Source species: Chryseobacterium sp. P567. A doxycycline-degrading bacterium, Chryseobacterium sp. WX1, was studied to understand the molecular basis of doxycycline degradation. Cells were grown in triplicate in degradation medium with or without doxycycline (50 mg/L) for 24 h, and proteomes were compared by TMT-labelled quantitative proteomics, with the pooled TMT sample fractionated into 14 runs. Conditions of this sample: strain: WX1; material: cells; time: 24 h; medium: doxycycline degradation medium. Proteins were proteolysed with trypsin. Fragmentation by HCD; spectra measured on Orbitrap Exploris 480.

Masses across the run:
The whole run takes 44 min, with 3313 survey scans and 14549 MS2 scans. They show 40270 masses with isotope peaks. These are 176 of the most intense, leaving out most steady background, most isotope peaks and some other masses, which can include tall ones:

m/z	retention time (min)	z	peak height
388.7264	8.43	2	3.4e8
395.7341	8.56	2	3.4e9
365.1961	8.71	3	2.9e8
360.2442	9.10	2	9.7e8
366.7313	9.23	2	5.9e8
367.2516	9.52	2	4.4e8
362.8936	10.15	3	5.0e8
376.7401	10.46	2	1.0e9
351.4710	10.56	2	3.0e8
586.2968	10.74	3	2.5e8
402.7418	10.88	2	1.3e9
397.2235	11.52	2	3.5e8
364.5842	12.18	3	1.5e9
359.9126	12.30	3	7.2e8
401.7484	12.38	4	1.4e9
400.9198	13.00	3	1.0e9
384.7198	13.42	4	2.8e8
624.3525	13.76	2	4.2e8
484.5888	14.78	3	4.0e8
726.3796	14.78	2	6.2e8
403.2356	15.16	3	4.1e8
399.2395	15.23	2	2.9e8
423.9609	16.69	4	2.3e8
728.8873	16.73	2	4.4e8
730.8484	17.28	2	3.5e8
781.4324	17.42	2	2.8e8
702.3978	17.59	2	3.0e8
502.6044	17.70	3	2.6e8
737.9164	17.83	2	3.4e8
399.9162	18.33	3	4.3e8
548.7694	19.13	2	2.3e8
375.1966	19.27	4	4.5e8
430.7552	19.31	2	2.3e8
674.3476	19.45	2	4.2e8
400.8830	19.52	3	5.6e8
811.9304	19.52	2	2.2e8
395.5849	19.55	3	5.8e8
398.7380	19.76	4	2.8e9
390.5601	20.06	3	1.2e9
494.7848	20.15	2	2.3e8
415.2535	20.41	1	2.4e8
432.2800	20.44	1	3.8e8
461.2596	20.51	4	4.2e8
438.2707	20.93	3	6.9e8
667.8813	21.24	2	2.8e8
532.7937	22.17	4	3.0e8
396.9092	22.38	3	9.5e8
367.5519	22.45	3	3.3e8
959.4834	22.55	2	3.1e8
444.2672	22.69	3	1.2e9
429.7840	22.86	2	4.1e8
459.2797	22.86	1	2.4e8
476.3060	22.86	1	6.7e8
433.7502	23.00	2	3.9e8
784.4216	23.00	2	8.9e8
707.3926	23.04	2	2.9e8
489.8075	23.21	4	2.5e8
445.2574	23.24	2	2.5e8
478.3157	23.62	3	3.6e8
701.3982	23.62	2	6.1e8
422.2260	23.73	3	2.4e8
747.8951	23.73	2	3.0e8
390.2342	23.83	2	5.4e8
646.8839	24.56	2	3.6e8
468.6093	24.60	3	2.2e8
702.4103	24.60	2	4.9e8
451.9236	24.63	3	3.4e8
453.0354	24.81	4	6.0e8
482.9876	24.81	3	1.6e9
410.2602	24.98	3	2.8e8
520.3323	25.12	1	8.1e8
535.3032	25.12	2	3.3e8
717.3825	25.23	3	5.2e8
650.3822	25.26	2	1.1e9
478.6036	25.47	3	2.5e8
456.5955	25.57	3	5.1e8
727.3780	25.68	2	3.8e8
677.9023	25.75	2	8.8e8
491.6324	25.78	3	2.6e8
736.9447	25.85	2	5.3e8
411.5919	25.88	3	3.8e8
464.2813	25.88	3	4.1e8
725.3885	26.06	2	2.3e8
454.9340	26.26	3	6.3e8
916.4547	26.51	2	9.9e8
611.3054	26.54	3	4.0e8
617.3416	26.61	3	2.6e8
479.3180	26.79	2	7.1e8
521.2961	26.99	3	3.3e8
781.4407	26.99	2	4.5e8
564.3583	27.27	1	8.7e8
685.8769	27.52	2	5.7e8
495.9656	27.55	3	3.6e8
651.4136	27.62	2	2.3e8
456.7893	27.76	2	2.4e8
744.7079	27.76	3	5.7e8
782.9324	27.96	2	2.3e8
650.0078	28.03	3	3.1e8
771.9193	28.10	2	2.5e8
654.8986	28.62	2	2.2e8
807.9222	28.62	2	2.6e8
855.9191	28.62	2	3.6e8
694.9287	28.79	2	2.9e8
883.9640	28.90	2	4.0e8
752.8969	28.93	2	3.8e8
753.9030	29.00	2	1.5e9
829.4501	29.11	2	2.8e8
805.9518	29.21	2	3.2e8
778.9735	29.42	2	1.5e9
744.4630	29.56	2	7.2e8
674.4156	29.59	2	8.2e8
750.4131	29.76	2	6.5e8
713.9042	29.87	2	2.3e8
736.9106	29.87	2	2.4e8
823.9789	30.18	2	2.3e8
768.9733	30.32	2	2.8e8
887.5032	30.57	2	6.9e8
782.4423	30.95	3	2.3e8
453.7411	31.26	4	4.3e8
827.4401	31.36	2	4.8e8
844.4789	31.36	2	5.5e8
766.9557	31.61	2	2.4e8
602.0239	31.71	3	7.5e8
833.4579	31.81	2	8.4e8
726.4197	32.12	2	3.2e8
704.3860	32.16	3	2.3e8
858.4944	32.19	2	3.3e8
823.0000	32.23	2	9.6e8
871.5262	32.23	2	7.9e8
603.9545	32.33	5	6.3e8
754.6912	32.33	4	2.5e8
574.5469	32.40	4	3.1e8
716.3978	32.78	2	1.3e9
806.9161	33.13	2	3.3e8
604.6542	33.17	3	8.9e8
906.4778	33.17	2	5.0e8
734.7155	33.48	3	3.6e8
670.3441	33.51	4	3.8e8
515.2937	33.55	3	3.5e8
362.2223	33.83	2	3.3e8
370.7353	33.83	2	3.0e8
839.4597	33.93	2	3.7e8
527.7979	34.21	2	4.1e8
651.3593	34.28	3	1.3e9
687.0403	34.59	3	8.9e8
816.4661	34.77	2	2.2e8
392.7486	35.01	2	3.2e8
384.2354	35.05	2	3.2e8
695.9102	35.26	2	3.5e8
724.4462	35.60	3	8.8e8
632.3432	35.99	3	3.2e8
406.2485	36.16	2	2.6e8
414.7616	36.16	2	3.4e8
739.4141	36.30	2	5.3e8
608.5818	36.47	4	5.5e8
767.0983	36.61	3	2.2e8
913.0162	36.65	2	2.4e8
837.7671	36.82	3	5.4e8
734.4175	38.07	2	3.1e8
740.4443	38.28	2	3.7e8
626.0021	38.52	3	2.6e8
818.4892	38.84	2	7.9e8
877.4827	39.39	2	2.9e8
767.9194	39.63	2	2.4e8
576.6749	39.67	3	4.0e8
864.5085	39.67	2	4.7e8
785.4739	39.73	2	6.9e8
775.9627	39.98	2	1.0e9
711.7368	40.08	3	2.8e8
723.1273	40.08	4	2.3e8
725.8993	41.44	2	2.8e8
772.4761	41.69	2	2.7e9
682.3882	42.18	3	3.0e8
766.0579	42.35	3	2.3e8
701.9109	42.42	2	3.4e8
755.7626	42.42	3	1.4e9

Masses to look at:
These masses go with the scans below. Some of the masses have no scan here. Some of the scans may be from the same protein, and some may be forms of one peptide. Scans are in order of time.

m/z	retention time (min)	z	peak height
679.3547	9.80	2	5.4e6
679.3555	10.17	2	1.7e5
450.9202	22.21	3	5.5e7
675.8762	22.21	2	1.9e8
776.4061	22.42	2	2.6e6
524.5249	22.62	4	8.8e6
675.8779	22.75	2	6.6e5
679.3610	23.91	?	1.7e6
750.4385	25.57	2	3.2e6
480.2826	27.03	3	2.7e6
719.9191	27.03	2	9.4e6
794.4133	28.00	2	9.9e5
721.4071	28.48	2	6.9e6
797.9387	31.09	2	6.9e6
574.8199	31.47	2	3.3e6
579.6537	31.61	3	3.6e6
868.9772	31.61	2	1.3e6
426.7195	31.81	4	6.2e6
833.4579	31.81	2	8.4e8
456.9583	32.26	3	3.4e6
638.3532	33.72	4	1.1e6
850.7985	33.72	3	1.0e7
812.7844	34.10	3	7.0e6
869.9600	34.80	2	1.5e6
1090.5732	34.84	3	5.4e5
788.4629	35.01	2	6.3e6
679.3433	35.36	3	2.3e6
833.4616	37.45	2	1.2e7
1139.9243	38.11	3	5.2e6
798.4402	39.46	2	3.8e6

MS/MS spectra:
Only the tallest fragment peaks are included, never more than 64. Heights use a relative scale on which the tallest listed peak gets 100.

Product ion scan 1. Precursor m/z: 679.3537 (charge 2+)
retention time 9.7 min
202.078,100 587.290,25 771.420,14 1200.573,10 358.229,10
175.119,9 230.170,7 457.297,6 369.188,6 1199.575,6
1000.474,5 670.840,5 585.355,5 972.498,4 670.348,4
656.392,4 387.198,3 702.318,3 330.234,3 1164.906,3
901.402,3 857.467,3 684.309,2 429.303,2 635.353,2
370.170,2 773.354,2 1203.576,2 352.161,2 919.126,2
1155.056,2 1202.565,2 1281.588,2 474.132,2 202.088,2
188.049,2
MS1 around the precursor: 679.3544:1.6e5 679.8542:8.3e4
Peak annotations:
175.119,y1
587.290,y5
702.318,y6
773.354,y7
1000.474,y9
358.229,b1
457.297,b2
585.355,b3
656.392,b4
771.420,b5
972.498,b7
369.188,y3-17
684.309,y6-18
330.234,a1
429.303,a2
670.348,precursor-18(2+)
670.840,precursor-17(2+)
230.170,cleaved tag
Proposed peptide: [+229.1629]-QVQAN[+0.9840]SNPNR
ID confidence: 98%
Other possibilities: none
Source protein: Polysaccharide export protein (EU348_16760, A0A411DQV3, Chryseobacterium indologenes)

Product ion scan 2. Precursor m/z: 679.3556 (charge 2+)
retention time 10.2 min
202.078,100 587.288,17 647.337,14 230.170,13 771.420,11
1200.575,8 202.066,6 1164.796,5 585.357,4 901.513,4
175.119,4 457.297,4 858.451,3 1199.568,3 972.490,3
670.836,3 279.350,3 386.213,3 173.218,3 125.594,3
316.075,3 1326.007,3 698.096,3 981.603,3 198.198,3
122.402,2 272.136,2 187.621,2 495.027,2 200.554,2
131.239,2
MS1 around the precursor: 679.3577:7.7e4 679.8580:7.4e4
Same precursor as scan 1. Recurring here: that scan's b2, b3, b5, b7, y1 and y5.
Peak annotations:
175.119,y1
386.213,y3
587.288,y5
457.297,b2
585.357,b3
771.420,b5
858.451,b6
972.490,b7
272.136,y2-17
670.836,precursor-17(2+)
230.170,cleaved tag
Proposed peptide: [+229.1629]-QVQAN[+0.9840]SNPNR
ID confidence: 99%
Other possibilities: none
Source protein: Polysaccharide export protein (EU348_16760, A0A411DQV3, Chryseobacterium indologenes)

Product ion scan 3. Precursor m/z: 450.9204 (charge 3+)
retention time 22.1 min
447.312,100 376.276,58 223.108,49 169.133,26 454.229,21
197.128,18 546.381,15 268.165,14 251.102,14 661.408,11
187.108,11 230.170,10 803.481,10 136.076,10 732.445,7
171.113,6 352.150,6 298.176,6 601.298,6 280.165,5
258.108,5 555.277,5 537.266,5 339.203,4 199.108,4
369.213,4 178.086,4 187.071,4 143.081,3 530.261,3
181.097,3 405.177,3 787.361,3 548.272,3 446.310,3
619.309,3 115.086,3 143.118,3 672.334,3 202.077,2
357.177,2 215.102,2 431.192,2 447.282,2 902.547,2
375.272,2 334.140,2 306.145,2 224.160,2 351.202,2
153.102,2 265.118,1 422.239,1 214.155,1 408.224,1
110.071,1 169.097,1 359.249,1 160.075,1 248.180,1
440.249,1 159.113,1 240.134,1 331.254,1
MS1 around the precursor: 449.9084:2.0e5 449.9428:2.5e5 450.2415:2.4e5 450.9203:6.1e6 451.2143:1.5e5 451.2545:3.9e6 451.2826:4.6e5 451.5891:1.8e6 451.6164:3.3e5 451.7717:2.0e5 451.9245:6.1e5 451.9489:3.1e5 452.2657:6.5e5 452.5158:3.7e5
Peak annotations:
376.276,y1
447.312,y2
224.160,y2(2+)
546.381,y3
661.408,y4
732.445,y5
803.481,y6
902.547,y7
251.102,b2
352.150,b3
548.272,b5
619.309,b6
359.249,y1-17
334.140,b3-18
431.192,b4-18
530.261,b5-18
601.298,b6-18
672.334,b7-18
787.361,b8-18
223.108,a2
115.086,internal AA-28
143.081,internal AA
143.118,internal VA-28
169.133,internal PV-28
171.113,internal VA
181.097,internal TP-18
187.071,internal AD
187.108,internal DV-28
197.128,internal PV
199.108,internal TP
215.102,internal DV
258.108,internal AAD
265.118,internal YT
268.165,internal PVA
280.165,internal TPV-18
298.176,internal TPV
339.203,internal PVAA
357.177,internal VAAD
369.213,internal TPVA
454.229,internal PVAAD
136.076,immonium Y
230.170,cleaved tag
Proposed peptide: SYTPVAADVAK[+229.1629]
ID confidence: 99%
Other possibilities: none
Source protein: Elongation factor Ts (tsf, A0A1Z3W582, Chryseobacterium indologenes)

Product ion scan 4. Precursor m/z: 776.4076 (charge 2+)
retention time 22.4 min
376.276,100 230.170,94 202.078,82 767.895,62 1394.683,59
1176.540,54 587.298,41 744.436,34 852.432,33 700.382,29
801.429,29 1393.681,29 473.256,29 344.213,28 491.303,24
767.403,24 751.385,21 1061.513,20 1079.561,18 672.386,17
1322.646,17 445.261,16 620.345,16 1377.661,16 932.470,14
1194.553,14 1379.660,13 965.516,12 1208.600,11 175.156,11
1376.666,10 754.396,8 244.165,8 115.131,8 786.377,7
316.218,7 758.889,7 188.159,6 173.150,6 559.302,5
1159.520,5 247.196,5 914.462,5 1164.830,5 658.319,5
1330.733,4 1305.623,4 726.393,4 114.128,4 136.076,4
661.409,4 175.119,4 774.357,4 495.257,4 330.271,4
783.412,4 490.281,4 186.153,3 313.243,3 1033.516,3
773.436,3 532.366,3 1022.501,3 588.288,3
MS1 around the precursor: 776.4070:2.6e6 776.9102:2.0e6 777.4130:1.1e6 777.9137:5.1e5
Peak annotations:
376.276,y1
491.303,y2
620.345,y3
751.385,y4
852.432,y5
965.516,y6
1079.561,y7
1208.600,y8
344.213,b1
473.256,b2
587.298,b3
700.382,b4
801.429,b5
932.470,b6
1061.513,b7
1176.540,b8
783.412,b5-18
914.462,b6-18
1159.520,b8-17
316.218,a1
445.261,a2
559.302,a3
672.386,a4
773.436,a5
1033.516,a7
767.403,precursor-18(2+)
767.895,precursor-17(2+)
230.170,cleaved tag
Proposed peptide: [+229.1629]-NENLTMQ[+0.9840]DK[+229.1629]
ID confidence: 99%
Other possibilities: none
Source protein: Kinase (EG352_10715, A0AAD0YWG8, Chryseobacterium indologenes)

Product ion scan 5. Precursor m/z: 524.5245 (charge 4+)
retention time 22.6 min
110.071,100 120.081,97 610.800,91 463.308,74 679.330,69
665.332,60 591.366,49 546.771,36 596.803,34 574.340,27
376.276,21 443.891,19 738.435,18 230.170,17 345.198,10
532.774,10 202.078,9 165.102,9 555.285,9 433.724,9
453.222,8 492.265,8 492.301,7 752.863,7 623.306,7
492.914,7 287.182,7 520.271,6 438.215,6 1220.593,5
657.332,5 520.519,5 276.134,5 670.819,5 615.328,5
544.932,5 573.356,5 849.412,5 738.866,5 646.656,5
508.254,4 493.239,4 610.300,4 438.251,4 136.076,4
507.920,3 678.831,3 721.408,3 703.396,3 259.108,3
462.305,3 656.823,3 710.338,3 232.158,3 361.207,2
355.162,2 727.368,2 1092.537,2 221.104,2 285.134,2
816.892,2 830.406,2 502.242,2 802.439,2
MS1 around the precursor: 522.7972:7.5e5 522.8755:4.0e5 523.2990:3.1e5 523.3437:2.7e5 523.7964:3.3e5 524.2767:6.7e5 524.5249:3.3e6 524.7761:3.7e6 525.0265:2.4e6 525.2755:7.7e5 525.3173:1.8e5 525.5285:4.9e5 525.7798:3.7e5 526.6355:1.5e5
Peak annotations:
376.276,y1
463.308,y2
232.158,y2(2+)
591.366,y3
738.435,y4
438.251,y5(2+)
615.328,y8(2+)
345.198,b1
492.265,b2
623.306,b3
710.338,b4
433.724,b5(2+)
1092.537,b7
546.771,b7(2+)
1220.593,b8
610.800,b8(2+)
679.330,b9(2+)
453.222,b9(3+)
752.863,b10(2+)
502.242,b10(3+)
816.892,b11(2+)
544.932,b11(3+)
573.356,y3-18
574.340,y3-17
287.182,y3-18(2+)
721.408,y4-17
361.207,y4-17(2+)
849.412,b5-17
670.819,b9-17(2+)
520.271,precursor-17(4+)
276.134,internal FQ
285.134,internal HF
355.162,internal PEQ
110.071,immonium H
120.081,immonium F
230.170,cleaved tag
520.519,precursor-17(4+) M+1
Proposed peptide: [+229.1629]-DFMSRPEQHFQSK[+229.1629]
ID confidence: 99%
Other possibilities: none
Source protein: YokE-like PH domain-containing protein (EU348_15935, A0A411DQD7, Chryseobacterium indologenes)

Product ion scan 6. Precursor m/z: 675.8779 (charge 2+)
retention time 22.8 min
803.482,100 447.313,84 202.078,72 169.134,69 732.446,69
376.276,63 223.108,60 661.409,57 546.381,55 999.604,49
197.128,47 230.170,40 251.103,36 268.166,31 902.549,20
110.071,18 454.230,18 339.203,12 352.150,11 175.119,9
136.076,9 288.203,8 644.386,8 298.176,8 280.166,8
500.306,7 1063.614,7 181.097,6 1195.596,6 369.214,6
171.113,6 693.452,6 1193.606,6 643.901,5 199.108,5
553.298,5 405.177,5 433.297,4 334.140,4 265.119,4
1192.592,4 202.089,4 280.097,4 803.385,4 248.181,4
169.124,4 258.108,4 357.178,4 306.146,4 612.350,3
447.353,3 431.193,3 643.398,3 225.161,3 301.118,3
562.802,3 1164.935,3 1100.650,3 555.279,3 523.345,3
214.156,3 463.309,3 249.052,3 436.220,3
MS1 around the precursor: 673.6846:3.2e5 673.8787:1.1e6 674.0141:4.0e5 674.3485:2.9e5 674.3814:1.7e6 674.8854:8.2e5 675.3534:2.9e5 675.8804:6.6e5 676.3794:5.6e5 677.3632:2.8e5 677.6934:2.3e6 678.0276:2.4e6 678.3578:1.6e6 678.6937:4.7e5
Same neutral mass as scan 3, at another charge. Shared peaks include that scan's b3, y1, y2, y3, y4, y5, y6 and y7.
Peak annotations:
376.276,y1
447.313,y2
546.381,y3
661.409,y4
732.446,y5
803.482,y6
902.549,y7
999.604,y8
500.306,y8(2+)
1100.650,y9
251.103,b2
352.150,b3
643.398,y4-18
644.386,y4-17
334.140,b3-18
431.193,b4-18
223.108,a2
169.134,internal PV-28
171.113,internal VA
181.097,internal TP-18
197.128,internal PV
199.108,internal TP
258.108,internal AAD
265.119,internal YT
268.166,internal PVA
280.166,internal TPV-18
298.176,internal TPV
339.203,internal PVAA
357.178,internal VAAD
369.214,internal TPVA
454.230,internal PVAAD
553.298,internal PVAADV
136.076,immonium Y
230.170,cleaved tag
Proposed peptide: SYTPVAADVAK[+229.1629]
ID confidence: 99%
Other possibilities: none
Source protein: Elongation factor Ts (tsf, A0A1Z3W582, Chryseobacterium indologenes)

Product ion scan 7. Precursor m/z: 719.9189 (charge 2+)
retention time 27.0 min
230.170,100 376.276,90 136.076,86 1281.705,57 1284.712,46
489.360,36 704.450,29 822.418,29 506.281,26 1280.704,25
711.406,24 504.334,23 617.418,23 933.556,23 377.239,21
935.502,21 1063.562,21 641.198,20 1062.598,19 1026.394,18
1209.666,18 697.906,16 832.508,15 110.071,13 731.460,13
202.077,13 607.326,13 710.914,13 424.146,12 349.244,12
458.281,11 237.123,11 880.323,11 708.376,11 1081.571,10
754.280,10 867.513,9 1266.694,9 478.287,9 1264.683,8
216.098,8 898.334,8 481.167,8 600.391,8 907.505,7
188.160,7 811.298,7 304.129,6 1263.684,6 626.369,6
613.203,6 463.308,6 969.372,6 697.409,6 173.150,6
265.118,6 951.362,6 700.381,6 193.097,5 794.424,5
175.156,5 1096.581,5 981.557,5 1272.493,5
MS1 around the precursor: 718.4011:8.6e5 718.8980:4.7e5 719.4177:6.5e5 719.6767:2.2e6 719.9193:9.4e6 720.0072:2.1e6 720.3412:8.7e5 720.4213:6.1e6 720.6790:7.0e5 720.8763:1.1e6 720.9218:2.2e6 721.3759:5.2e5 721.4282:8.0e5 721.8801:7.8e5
Peak annotations:
376.276,y1
463.308,y2
626.369,y3
981.557,y6
1096.581,y7
458.281,b2
700.381,b4
1063.562,b7
710.914,precursor-18(2+)
711.406,precursor-17(2+)
136.076,immonium Y
230.170,cleaved tag
Proposed peptide: [+229.1629]-LDQNIYSK[+229.1629]
ID confidence: 98%
Other possibilities: none
Source protein: Type VI secretion system baseplate subunit TssF (EU348_02690, A0A411DIB3, Chryseobacterium indologenes)

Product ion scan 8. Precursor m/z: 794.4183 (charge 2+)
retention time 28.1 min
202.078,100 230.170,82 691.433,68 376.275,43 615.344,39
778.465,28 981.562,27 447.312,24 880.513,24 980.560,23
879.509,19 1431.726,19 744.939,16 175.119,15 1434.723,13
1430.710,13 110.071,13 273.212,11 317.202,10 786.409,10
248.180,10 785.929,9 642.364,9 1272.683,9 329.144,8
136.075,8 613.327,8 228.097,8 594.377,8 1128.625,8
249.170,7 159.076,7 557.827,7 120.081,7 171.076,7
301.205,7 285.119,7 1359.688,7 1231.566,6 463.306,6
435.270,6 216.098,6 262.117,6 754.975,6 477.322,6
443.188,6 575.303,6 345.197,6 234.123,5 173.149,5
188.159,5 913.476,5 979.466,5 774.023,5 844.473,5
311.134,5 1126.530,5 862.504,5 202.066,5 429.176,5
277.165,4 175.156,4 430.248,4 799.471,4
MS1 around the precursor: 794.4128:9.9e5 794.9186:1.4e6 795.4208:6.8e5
Peak annotations: nothing assigned
Proposed peptide: unknown

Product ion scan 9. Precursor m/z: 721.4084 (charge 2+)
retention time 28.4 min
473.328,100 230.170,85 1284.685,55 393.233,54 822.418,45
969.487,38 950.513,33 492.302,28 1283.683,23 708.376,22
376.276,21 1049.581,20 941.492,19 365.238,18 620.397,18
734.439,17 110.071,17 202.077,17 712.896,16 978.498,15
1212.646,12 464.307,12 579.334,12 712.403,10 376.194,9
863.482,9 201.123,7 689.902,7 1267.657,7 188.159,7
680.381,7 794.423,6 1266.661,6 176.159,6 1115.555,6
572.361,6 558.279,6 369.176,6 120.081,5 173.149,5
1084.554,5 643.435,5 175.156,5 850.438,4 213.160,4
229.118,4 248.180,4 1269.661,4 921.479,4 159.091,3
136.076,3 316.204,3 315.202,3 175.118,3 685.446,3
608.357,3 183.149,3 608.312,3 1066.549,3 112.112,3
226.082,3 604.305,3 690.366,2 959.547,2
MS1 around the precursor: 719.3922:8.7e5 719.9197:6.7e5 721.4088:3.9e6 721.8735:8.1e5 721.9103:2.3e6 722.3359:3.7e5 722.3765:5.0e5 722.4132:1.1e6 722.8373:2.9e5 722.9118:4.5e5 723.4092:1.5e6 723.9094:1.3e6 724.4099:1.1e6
Peak annotations:
376.276,y1
473.328,y2
620.397,y3
734.439,y4
863.482,y5
950.513,y6
1049.581,y7
393.233,b1
492.302,b2
579.334,b3
708.376,b4
822.418,b5
969.487,b6
1066.549,b7
690.366,b4-18
365.238,a1
464.307,a2
680.381,a4
794.423,a5
941.492,a6
712.403,precursor-18(2+)
712.896,precursor-17(2+)
120.081,immonium F
136.076,immonium Y
230.170,cleaved tag
Proposed peptide: [+229.1629]-YVSENFPK[+229.1629]
ID confidence: 99%
Other possibilities: none
Source protein: Type VI secretion system baseplate subunit TssF (EU348_02690, A0A411DIB3, Chryseobacterium indologenes)

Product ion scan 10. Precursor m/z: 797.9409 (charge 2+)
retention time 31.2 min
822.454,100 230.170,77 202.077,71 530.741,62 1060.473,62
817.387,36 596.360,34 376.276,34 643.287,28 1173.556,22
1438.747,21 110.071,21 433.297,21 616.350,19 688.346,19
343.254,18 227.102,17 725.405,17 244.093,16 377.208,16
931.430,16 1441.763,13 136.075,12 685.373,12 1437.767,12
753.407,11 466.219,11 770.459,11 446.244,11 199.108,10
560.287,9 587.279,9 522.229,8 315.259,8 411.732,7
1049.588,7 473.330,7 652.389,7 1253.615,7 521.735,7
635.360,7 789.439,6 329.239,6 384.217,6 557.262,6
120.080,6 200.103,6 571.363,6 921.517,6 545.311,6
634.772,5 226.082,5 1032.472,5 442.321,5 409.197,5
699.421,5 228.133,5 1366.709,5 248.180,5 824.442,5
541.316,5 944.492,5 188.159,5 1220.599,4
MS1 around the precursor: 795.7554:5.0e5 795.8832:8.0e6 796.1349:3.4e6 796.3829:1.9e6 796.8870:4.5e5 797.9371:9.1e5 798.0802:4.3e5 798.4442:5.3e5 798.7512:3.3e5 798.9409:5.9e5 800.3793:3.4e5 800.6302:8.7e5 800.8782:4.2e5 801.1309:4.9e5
Peak annotations:
376.276,y1
652.389,y3
824.442,y5
343.254,b1
442.321,b2
571.363,b3
635.360,y3-17
315.259,a1
789.439,precursor-17(2+)
120.080,immonium F
230.170,cleaved tag
Proposed peptide: [+229.1629]-LVEAEGDFEK[+229.1629]
ID confidence: 65%
Other possibilities: none
Source protein: Elongation factor Ts (tsf, A0A1Z3W582, Chryseobacterium indologenes), if the peptide is right

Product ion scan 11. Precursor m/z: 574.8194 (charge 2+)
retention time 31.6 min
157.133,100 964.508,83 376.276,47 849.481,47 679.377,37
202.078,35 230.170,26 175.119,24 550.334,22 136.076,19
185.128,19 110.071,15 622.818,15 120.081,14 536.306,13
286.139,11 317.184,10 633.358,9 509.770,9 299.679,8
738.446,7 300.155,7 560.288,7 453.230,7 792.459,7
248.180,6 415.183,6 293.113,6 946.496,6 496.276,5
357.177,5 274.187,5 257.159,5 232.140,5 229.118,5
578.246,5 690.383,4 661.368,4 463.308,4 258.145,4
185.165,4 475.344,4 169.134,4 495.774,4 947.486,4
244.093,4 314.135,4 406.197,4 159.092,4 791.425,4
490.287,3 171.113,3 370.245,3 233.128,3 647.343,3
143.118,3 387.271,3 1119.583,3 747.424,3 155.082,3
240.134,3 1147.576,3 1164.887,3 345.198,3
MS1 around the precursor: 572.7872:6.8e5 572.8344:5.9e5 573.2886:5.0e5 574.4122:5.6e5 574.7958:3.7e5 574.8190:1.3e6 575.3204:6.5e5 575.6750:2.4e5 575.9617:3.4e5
Peak annotations:
175.119,y1
274.187,y2
387.271,y3
550.334,y4
679.377,y5
792.459,y6
849.481,y7
964.508,y8
185.128,b2
300.155,b3
357.177,b4
257.159,y2-17
370.245,y3-17
661.368,y5-18
946.496,y8-18
947.486,y8-17
157.133,a2
143.118,internal GI-28
171.113,internal GI
229.118,internal ID
286.139,internal IDG
293.113,internal EY
406.197,internal IEY
415.183,internal DGIE
136.076,immonium Y
Proposed peptide: AIDGIEYIVR
ID confidence: 99%
Other possibilities: none
Source protein: Type VI secretion system baseplate subunit TssF (EU348_02690, A0A411DIB3, Chryseobacterium indologenes)

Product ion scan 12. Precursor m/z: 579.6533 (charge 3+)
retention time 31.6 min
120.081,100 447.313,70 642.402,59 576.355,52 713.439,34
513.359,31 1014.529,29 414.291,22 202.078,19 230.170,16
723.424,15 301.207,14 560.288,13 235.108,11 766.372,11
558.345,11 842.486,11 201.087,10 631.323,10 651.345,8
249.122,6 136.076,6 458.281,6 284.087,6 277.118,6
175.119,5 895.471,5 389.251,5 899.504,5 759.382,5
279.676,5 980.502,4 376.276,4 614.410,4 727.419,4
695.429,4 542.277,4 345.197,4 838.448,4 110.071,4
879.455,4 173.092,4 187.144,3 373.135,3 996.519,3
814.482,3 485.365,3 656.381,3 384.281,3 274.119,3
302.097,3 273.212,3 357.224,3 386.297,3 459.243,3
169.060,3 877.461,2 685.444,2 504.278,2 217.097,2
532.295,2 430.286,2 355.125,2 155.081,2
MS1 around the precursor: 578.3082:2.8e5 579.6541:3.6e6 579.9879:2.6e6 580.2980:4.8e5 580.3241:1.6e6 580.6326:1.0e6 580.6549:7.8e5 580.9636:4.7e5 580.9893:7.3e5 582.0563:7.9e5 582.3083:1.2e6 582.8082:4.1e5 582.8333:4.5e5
Peak annotations:
447.313,y2
576.355,y3
723.424,y4
838.448,y5
895.471,y6
301.207,b1
414.291,b2
513.359,b3
642.402,b4
713.439,b5
842.486,b6
899.504,b7
1014.529,b8
430.286,y2-17
558.345,y3-18
279.676,y3-18(2+)
877.461,y6-18
695.429,b5-18
996.519,b8-18
273.212,a1
386.297,a2
485.365,a3
614.410,a4
685.444,a5
814.482,a6
173.092,internal EA-28
201.087,internal EA
249.122,internal FE-28
277.118,internal FE
284.087,internal EGD-18
302.097,internal EGD
373.135,internal AEGD
120.081,immonium F
230.170,cleaved tag
Proposed peptide: [+229.1629]-ALVEAEGDFEK[+229.1629]A
ID confidence: 99%
Other possibilities: none
Source protein: Elongation factor Ts (tsf, A0A1Z3W582, Chryseobacterium indologenes)

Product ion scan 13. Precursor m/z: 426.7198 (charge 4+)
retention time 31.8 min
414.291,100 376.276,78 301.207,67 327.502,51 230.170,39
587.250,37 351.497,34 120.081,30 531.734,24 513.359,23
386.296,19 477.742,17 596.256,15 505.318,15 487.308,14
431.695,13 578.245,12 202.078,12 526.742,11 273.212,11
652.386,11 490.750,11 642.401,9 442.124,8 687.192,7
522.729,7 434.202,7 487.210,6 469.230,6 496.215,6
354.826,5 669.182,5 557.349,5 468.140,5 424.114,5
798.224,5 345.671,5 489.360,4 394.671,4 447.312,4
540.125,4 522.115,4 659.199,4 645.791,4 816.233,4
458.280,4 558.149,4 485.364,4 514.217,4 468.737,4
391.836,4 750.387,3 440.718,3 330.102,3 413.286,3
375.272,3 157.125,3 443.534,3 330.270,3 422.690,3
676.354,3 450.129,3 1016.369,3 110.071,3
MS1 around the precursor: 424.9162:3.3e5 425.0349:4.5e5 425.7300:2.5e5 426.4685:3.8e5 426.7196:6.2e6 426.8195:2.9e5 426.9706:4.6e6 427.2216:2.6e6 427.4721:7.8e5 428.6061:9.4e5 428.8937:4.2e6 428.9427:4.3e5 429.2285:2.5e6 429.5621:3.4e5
Against scan 12, the neutral mass is about 33.09 Da lighter. Recurring here: that scan's b1, b2, b3 and b4.
Peak annotations:
376.276,y1
505.318,y2
652.386,y3
431.695,y5(2+)
496.215,y6(2+)
531.734,y7(2+)
596.256,y8(2+)
645.791,y9(2+)
301.207,b1
414.291,b2
513.359,b3
642.401,b4
487.308,y2-18
394.671,y4-17(2+)
422.690,y5-18(2+)
487.210,y6-18(2+)
522.729,y7-18(2+)
587.250,y8-18(2+)
273.212,a1
386.296,a2
485.364,a3
120.081,immonium F
230.170,cleaved tag
Proposed peptide: [+229.1629]-ALVEAEGDFEK[+229.1629] plus a calcium ion in place of two protons (+37.947 Da), site not determined
ID confidence: 90%
Other possibilities: none
Source protein: Elongation factor Ts (tsf, A0A1Z3W582, Chryseobacterium indologenes)

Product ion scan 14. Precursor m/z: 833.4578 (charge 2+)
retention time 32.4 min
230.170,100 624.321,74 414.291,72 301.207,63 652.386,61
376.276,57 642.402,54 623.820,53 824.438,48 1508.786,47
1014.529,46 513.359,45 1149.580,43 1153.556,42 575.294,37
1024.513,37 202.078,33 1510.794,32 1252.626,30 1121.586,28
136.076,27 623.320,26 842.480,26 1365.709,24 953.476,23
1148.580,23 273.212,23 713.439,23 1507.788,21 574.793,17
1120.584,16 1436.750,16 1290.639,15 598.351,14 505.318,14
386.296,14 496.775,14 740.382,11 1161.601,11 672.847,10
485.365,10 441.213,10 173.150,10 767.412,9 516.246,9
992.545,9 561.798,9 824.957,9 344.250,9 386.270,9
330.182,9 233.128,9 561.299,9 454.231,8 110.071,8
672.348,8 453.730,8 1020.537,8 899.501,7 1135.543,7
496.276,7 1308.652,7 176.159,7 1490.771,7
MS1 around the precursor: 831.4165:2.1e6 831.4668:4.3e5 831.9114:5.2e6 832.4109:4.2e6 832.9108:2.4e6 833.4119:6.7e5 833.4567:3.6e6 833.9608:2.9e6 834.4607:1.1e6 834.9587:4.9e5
Against scan 13, the neutral mass is about 37.95 Da lighter. Shared peaks include that scan's b1, b2, b3, b4, y1, y2 and y3.
Peak annotations:
376.276,y1
505.318,y2
652.386,y3
767.412,y4
824.438,y5
953.476,y6
1024.513,y7
1153.556,y8
1252.626,y9
1365.709,y10
301.207,b1
414.291,b2
513.359,b3
642.402,b4
713.439,b5
842.480,b6
899.501,b7
1014.529,b8
1161.601,b9
1290.639,b10
1135.543,y8-18
273.212,a1
386.296,a2
485.365,a3
230.170,cleaved tag
Proposed peptide: [+229.1629]-ALVEAEGDFEK[+229.1629]
ID confidence: 99%
Other possibilities: none
Source protein: Elongation factor Ts (tsf, A0A1Z3W582, Chryseobacterium indologenes)

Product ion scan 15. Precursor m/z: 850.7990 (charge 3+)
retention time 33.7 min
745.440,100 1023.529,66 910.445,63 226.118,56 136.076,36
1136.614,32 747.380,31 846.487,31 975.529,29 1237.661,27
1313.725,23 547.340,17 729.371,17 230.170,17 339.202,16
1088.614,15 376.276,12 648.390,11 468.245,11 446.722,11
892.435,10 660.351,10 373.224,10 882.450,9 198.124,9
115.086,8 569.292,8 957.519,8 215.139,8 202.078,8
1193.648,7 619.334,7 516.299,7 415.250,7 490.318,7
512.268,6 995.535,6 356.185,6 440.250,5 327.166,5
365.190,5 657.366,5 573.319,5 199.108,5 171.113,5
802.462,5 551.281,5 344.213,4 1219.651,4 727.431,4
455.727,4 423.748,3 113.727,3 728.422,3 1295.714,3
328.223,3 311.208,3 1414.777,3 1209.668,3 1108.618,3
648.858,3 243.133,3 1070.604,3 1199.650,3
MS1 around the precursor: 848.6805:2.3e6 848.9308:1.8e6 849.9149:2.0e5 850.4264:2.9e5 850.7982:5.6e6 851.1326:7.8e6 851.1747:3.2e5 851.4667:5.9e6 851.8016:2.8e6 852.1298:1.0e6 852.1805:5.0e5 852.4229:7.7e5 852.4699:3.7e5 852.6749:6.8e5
Peak annotations:
376.276,y1
490.318,y2
547.340,y3
648.390,y4
745.440,y5
373.224,y5(2+)
846.487,y6
423.748,y6(2+)
975.529,y7
1088.614,y8
1313.725,y10
657.366,y10(2+)
1414.777,y11
344.213,b1
415.250,b2
516.299,b3
573.319,b4
660.351,b5
747.380,b6
910.445,b7
1023.529,b8
1136.614,b9
1237.661,b10
727.431,y5-18
957.519,y7-18
1070.604,y8-18
1199.650,y9-17
1295.714,y10-18
648.858,y10-17(2+)
729.371,b6-18
892.435,b7-18
1219.651,b10-18
882.450,a7
995.535,a8
1108.618,a9
1209.668,a10
171.113,internal TP-28
198.124,internal PQ-28
199.108,internal TP
215.139,internal IT
226.118,internal PQ
243.133,internal IE
327.166,internal TPQ
328.223,internal LIT
339.202,internal PQI
440.250,internal ITPQ
468.245,internal PQIE
569.292,internal PQIET
136.076,immonium Y
230.170,cleaved tag
Proposed peptide: [+229.1629]-NATGSSYLITPQIETPTGNK[+229.1629]
ID confidence: 99%
Other possibilities: none
Source protein: T9SS type A sorting domain-containing protein (EU348_08875, A0A411DLN2, Chryseobacterium indologenes)

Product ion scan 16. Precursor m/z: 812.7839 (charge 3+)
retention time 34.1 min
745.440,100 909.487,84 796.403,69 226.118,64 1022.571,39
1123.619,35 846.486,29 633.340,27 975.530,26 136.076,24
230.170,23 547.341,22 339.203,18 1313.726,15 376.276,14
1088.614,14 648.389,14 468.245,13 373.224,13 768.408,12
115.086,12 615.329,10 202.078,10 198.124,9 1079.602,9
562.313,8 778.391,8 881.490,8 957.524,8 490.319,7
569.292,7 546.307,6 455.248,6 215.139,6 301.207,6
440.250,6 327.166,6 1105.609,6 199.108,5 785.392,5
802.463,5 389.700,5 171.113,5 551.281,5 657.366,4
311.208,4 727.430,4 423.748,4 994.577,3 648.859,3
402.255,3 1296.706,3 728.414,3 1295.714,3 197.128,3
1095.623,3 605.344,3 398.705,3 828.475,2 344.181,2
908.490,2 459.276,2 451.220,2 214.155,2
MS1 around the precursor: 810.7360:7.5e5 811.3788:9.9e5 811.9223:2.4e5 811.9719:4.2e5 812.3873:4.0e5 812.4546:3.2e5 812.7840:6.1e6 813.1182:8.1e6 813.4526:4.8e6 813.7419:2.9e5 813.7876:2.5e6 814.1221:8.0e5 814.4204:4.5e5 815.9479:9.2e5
Relative to scan 15, the neutral mass is about 114.05 Da lighter. The peaks in common include scan 15's y5, y5(2+), y6, y6(2+), y7, y8, y10 and y10(2+). Shifted by that mass: scan 15's b2 to 301.207 (b1 here), b3 to 402.255 (b2 here), b4 to 459.276 (b3 here), b5 to 546.307 (b4 here), b6 to 633.340 (b5 here).
Peak annotations:
376.276,y1
490.319,y2
547.341,y3
648.389,y4
745.440,y5
373.224,y5(2+)
846.486,y6
423.748,y6(2+)
975.530,y7
1088.614,y8
1313.726,y10
657.366,y10(2+)
301.207,b1
402.255,b2
459.276,b3
546.307,b4
633.340,b5
796.403,b6
909.487,b7
1022.571,b8
1123.619,b9
727.430,y5-18
728.414,y5-17
828.475,y6-18
957.524,y7-18
1295.714,y10-18
1296.706,y10-17
648.859,y10-17(2+)
615.329,b5-18
778.391,b6-18
1105.609,b9-18
605.344,a5
768.408,a6
881.490,a7
994.577,a8
1095.623,a9
171.113,internal TP-28
197.128,internal IT-18
198.124,internal PQ-28
199.108,internal TP
215.139,internal IT
226.118,internal PQ
327.166,internal TPQ
339.203,internal PQI
344.181,internal IET
440.250,internal ITPQ
451.220,internal SSYL
468.245,internal PQIE
569.292,internal PQIET
136.076,immonium Y
230.170,cleaved tag
Proposed peptide: [+229.1629]-ATGSSYLITPQIETPTGNK[+229.1629]
ID confidence: 99%
Other possibilities: none
Source protein: T9SS type A sorting domain-containing protein (EU348_08875, A0A411DLN2, Chryseobacterium indologenes)

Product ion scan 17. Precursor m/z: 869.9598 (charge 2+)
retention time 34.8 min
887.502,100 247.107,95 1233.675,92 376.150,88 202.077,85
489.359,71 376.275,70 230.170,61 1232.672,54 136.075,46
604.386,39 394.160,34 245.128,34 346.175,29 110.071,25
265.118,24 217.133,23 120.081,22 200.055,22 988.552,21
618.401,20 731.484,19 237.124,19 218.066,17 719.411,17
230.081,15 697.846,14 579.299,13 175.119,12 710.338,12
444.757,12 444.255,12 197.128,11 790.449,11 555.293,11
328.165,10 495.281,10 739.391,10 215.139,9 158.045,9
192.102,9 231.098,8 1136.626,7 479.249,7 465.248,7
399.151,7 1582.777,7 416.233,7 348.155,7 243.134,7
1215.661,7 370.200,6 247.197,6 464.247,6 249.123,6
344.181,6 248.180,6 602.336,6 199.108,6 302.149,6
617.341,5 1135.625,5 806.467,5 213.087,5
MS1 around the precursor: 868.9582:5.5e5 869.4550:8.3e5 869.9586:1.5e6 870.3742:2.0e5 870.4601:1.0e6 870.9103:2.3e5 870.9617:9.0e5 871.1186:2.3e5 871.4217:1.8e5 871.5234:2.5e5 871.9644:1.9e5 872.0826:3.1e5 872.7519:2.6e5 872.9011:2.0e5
Peak annotations:
376.275,y1
489.359,y2
604.386,y3
719.411,y4
790.449,y5
887.502,y6
444.255,y6(2+)
988.552,y7
1135.625,y8
1232.672,y9
265.118,b2
394.160,b3
247.107,b2-18
376.150,b3-18
237.124,a2
199.108,internal TP
213.087,internal TE-18
215.139,internal EI-28
217.133,internal PF-28
231.098,internal TE
243.134,internal EI
245.128,internal PF
249.123,internal FT
328.165,internal PFT-18
344.181,internal TEI
346.175,internal PFT
399.151,internal PADD
120.081,immonium F
136.075,immonium Y
230.170,cleaved tag
444.757,y6(2+) M+1
1136.626,y8 M+1
Proposed peptide: YTEIPFTPADDLK[+229.1629]
ID confidence: 99%
Other possibilities: none
Source protein: Type VI secretion system baseplate subunit TssF (EU348_02690, A0A411DIB3, Chryseobacterium indologenes)

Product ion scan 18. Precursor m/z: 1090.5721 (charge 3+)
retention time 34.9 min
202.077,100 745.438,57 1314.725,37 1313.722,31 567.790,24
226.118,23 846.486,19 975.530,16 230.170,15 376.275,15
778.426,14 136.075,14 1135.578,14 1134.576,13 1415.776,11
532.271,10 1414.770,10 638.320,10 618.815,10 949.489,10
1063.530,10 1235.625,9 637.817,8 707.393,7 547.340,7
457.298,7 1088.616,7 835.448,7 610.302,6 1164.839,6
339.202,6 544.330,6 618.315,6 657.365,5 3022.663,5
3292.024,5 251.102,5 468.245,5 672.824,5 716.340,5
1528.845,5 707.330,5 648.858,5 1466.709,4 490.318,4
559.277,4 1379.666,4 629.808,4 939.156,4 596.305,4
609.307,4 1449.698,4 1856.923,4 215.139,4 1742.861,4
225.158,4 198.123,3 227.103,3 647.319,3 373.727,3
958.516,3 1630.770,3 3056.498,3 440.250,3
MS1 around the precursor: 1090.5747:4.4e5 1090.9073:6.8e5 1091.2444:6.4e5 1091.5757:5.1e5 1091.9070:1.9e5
Against scan 15, this peptide measures about 719.32 Da heavier. Recurring here: scan 15's y3, y5, y6, y7, y8, y10, y10(2+) and y11. Shifted by that mass: scan 15's b1 to 1063.530 (b8 here), b2 to 1134.576 (b9 here), b3 to 1235.625 (b10 here), b5 to 1379.666 (b12 here), b6 to 1466.709 (b13 here).
Peak annotations:
376.275,y1
490.318,y2
547.340,y3
745.438,y5
846.486,y6
975.530,y7
1088.616,y8
1313.722,y10
657.365,y10(2+)
1414.770,y11
457.298,b2
544.330,b3
707.393,b4
778.426,b5
835.448,b6
949.489,b7
1063.530,b8
1134.576,b9
1235.625,b10
1379.666,b12
1466.709,b13
1742.861,b15
958.516,y7-17
648.858,y10-17(2+)
1449.698,b13-17
198.123,internal PQ-28
215.139,internal IT
226.118,internal PQ
251.102,internal SY
339.202,internal PQI
440.250,internal ITPQ
468.245,internal PQIE
136.075,immonium Y
230.170,cleaved tag
1135.578,b9 M+1
1314.725,y10 M+1
1415.776,y11 M+1
Proposed peptide: [+229.1629]-VQSYAGNNATGSSYLITPQIETPTGNK[+229.1629]
ID confidence: 99%
Other possibilities: none
Source protein: T9SS type A sorting domain-containing protein (EU348_08875, A0A411DLN2, Chryseobacterium indologenes)

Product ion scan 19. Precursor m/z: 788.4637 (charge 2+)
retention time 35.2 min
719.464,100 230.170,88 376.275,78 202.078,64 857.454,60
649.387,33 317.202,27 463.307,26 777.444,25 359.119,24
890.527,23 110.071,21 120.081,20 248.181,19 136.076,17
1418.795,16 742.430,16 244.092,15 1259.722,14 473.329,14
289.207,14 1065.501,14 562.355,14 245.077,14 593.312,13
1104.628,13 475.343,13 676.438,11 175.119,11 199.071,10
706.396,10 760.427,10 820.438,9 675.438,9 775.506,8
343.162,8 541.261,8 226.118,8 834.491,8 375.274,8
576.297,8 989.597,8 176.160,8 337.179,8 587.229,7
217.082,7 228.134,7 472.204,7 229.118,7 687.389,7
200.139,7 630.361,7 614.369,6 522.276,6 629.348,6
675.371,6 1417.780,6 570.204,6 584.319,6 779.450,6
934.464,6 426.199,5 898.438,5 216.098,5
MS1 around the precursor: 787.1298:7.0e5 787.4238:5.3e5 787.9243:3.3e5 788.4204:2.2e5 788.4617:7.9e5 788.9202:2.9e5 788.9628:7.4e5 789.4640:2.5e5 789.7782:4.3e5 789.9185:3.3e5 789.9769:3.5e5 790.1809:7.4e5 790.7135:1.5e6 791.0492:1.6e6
Peak annotations:
376.275,y1
475.343,y2
719.464,y4
834.491,y5
1259.722,y9
630.361,y9(2+)
317.202,b1
629.348,b4
742.430,b5
857.454,b6
289.207,a1
779.450,precursor-18(2+)
541.261,internal PQSLD
120.081,immonium F
230.170,cleaved tag
Proposed peptide: [+229.1629]-SPQSLDPFVK[+229.1629]
ID confidence: 65%
Other possibilities: none
Source protein: Type VI secretion system baseplate subunit TssF (EU348_02690, A0A411DIB3, Chryseobacterium indologenes), if the peptide is right

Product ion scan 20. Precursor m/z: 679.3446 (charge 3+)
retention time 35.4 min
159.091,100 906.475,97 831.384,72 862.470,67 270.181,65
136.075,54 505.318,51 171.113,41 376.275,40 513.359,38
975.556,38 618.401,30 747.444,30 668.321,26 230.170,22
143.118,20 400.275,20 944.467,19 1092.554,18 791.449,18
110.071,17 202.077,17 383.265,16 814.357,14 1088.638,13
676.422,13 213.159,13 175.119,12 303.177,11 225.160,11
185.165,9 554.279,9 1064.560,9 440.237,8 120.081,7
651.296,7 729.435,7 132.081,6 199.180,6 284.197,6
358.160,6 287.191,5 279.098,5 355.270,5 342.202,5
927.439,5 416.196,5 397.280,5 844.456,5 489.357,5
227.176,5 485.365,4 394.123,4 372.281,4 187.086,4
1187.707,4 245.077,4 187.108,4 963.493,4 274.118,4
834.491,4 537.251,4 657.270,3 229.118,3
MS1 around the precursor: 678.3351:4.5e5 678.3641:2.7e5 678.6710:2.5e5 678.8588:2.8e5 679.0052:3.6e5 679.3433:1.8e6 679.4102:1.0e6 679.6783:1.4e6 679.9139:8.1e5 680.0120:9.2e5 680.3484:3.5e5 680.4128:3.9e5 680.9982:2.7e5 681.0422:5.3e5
Peak annotations:
175.119,y1
303.177,y2
440.237,y3
554.279,y4
668.321,y5
831.384,y6
416.196,y6(2+)
944.467,y7
287.191,b1
400.275,b2
513.359,b3
676.422,b4
791.449,b5
906.475,b6
1092.554,b7
537.251,y4-17
651.296,y5-17
814.357,y6-17
927.439,y7-17
372.281,a2
485.365,a3
1064.560,a7
199.180,internal LL-28
227.176,internal LL
279.098,internal YD
394.123,internal YDD
110.071,immonium H
136.075,immonium Y
159.091,immonium W
230.170,cleaved tag
Proposed peptide: [+229.1629]-GLLYDDWIYNNHQR
ID confidence: 99%
Other possibilities: none
Source protein: Tricorn protease homolog (EU348_13715, A0A411DP80, Chryseobacterium indologenes)

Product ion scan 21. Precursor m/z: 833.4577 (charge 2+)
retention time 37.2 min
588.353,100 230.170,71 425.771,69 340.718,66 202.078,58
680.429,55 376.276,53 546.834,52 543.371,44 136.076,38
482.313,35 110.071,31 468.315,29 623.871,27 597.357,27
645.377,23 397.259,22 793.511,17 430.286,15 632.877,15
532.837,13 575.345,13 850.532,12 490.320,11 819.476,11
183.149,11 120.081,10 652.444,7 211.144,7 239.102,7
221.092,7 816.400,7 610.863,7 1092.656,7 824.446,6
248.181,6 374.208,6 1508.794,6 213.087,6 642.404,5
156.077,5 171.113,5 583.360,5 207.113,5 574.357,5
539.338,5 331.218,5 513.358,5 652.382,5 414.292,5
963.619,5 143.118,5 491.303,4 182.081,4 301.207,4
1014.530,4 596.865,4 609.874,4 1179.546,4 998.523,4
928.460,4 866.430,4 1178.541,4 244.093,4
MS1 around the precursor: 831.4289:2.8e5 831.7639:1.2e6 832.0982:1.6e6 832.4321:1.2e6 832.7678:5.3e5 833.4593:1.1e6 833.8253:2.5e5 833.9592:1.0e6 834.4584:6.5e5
Same precursor as scan 14, but 5 min later. The peaks in common include that scan's b1, b2, b3, b4, b8, y1 and y3.
Peak annotations:
376.276,y1
652.382,y3
301.207,b1
414.292,b2
513.358,b3
642.404,b4
1014.530,b8
120.081,immonium F
230.170,cleaved tag
Proposed peptide: [+229.1629]-ALVEAEGDFEK[+229.1629]
ID confidence: 90%
Other possibilities: none
Source protein: Elongation factor Ts (tsf, A0A1Z3W582, Chryseobacterium indologenes)

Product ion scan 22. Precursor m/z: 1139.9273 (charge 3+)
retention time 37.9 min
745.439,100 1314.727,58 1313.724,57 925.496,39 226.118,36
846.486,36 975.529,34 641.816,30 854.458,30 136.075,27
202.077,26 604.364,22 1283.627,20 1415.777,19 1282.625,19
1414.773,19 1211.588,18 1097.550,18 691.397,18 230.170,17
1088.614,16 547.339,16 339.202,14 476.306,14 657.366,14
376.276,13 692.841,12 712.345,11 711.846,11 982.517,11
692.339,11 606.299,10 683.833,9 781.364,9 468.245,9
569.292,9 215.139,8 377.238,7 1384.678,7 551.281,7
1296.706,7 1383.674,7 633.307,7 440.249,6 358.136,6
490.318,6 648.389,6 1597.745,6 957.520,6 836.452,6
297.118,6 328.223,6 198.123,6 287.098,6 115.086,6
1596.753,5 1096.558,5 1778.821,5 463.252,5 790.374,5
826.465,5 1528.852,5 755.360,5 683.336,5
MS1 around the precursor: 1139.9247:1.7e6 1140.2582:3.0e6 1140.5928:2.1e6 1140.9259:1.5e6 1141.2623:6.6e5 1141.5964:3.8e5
Relative to scan 18, the neutral mass is about 148.07 Da heavier. The peaks in common include that scan's y3, y5, y6, y7, y8, y10, y10(2+) and y11. Moved by the same mass: scan 18's b7 to 1097.550 (b8 here), b8 to 1211.588 (b9 here), b9 to 1282.625 (b10 here), b10 to 1383.674 (b11 here).
Peak annotations:
376.276,y1
490.318,y2
547.339,y3
648.389,y4
745.439,y5
846.486,y6
975.529,y7
1088.614,y8
1313.724,y10
657.366,y10(2+)
1414.773,y11
377.238,b1
476.306,b2
604.364,b3
691.397,b4
854.458,b5
925.496,b6
982.517,b7
1097.550,b8
1211.588,b9
1282.625,b10
1383.674,b11
957.520,y7-18
1296.706,y10-17
836.452,b5-18
1596.753,b14-18
1597.745,b14-17
826.465,a5
198.123,internal PQ-28
215.139,internal IT
226.118,internal PQ
287.098,internal GN[+0.9840]N
328.223,internal LIT
339.202,internal PQI
358.136,internal AGN[+0.9840]N
440.249,internal ITPQ
468.245,internal PQIE
569.292,internal PQIET
136.075,immonium Y
230.170,cleaved tag
1283.627,b10 M+1
1314.727,y10 M+1
1384.678,b11 M+1
1415.777,y11 M+1
Proposed peptide: [+229.1629]-FVQSYAGN[+0.9840]NATGSSYLITPQIETPTGNK[+229.1629]
ID confidence: 65%
Other possibilities: [+229.1629]-FVQSYAGNN[+0.9840]ATGSSYLITPQIETPTGNK[+229.1629], probability 30%
Positional isomers that this scan does not fully resolve.
Source protein: T9SS type A sorting domain-containing protein (EU348_08875, A0A411DLN2, Chryseobacterium indologenes)

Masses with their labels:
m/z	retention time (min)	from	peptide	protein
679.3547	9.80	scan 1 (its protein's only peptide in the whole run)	[+229.1629]-QVQAN[+0.9840]SNPNR	Polysaccharide export protein (A0A411DQV3) (rests on one peptide)
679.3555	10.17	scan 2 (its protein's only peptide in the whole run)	[+229.1629]-QVQAN[+0.9840]SNPNR	Polysaccharide export protein (A0A411DQV3) (rests on one peptide)
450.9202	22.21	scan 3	SYTPVAADVAK[+229.1629]	tsf
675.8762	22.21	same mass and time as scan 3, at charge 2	SYTPVAADVAK[+229.1629]	tsf
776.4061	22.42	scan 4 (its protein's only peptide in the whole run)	[+229.1629]-NENLTMQ[+0.9840]DK[+229.1629]	Kinase (A0AAD0YWG8) (rests on one peptide)
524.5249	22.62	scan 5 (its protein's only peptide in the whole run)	[+229.1629]-DFMSRPEQHFQSK[+229.1629]	YokE-like PH domain-containing protein (A0A411DQD7) (rests on one peptide)
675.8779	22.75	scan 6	SYTPVAADVAK[+229.1629]	tsf
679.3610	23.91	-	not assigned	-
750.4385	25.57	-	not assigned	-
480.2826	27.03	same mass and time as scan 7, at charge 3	[+229.1629]-LDQNIYSK[+229.1629]	Type VI secretion system baseplate subunit TssF (A0A411DIB3)
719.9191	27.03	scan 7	[+229.1629]-LDQNIYSK[+229.1629]	Type VI secretion system baseplate subunit TssF (A0A411DIB3)
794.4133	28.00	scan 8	not assigned	-
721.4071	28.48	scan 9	[+229.1629]-YVSENFPK[+229.1629]	Type VI secretion system baseplate subunit TssF (A0A411DIB3)
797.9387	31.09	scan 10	[+229.1629]-LVEAEGDFEK[+229.1629] (uncertain)	tsf, if the peptide is right
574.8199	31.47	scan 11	AIDGIEYIVR	Type VI secretion system baseplate subunit TssF (A0A411DIB3)
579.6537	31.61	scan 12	[+229.1629]-ALVEAEGDFEK[+229.1629]A	tsf
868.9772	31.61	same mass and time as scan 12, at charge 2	[+229.1629]-ALVEAEGDFEK[+229.1629]A	tsf
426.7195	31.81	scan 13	[+229.1629]-ALVEAEGDFEK[+229.1629] and a calcium ion in place of two protons (+37.947 Da), position not fixed by the fragments	tsf
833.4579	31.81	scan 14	[+229.1629]-ALVEAEGDFEK[+229.1629]	tsf
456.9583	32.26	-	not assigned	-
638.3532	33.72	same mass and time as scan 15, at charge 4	[+229.1629]-NATGSSYLITPQIETPTGNK[+229.1629]	T9SS type A sorting domain-containing protein (A0A411DLN2)
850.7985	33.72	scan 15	[+229.1629]-NATGSSYLITPQIETPTGNK[+229.1629]	T9SS type A sorting domain-containing protein (A0A411DLN2)
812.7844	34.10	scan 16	[+229.1629]-ATGSSYLITPQIETPTGNK[+229.1629]	T9SS type A sorting domain-containing protein (A0A411DLN2)
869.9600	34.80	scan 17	YTEIPFTPADDLK[+229.1629]	Type VI secretion system baseplate subunit TssF (A0A411DIB3)
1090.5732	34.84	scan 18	[+229.1629]-VQSYAGNNATGSSYLITPQIETPTGNK[+229.1629]	T9SS type A sorting domain-containing protein (A0A411DLN2)
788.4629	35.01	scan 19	[+229.1629]-SPQSLDPFVK[+229.1629] (uncertain)	Type VI secretion system baseplate subunit TssF (A0A411DIB3), if the peptide is right
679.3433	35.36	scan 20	[+229.1629]-GLLYDDWIYNNHQR	Tricorn protease homolog (A0A411DP80)
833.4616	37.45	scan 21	[+229.1629]-ALVEAEGDFEK[+229.1629]	tsf
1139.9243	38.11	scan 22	[+229.1629]-FVQSYAGN[+0.9840]NATGSSYLITPQIETPTGNK[+229.1629] (site uncertain)	T9SS type A sorting domain-containing protein (A0A411DLN2)
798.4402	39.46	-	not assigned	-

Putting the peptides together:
- Scans 3, 6, 12, 13, 14 and 21: 3 peptides of Elongation factor Ts (tsf, A0A1Z3W582, Chryseobacterium indologenes). These scans cover residues 2-12 and 27-38 of its 275 residues. Scan 10 may belong here too.
- Scans 7, 9, 11 and 17: 4 peptides of Type VI secretion system baseplate subunit TssF (EU348_02690, A0A411DIB3, Chryseobacterium indologenes). These scans cover residues 3-10, 180-187, 372-384 and 607-616 of its 627 residues. Scan 19 may belong here too.
- Scans 15, 16, 18 and 22: 4 peptides of T9SS type A sorting domain-containing protein (EU348_08875, A0A411DLN2, Chryseobacterium indologenes). These scans cover residues 70-97 of its 268 residues.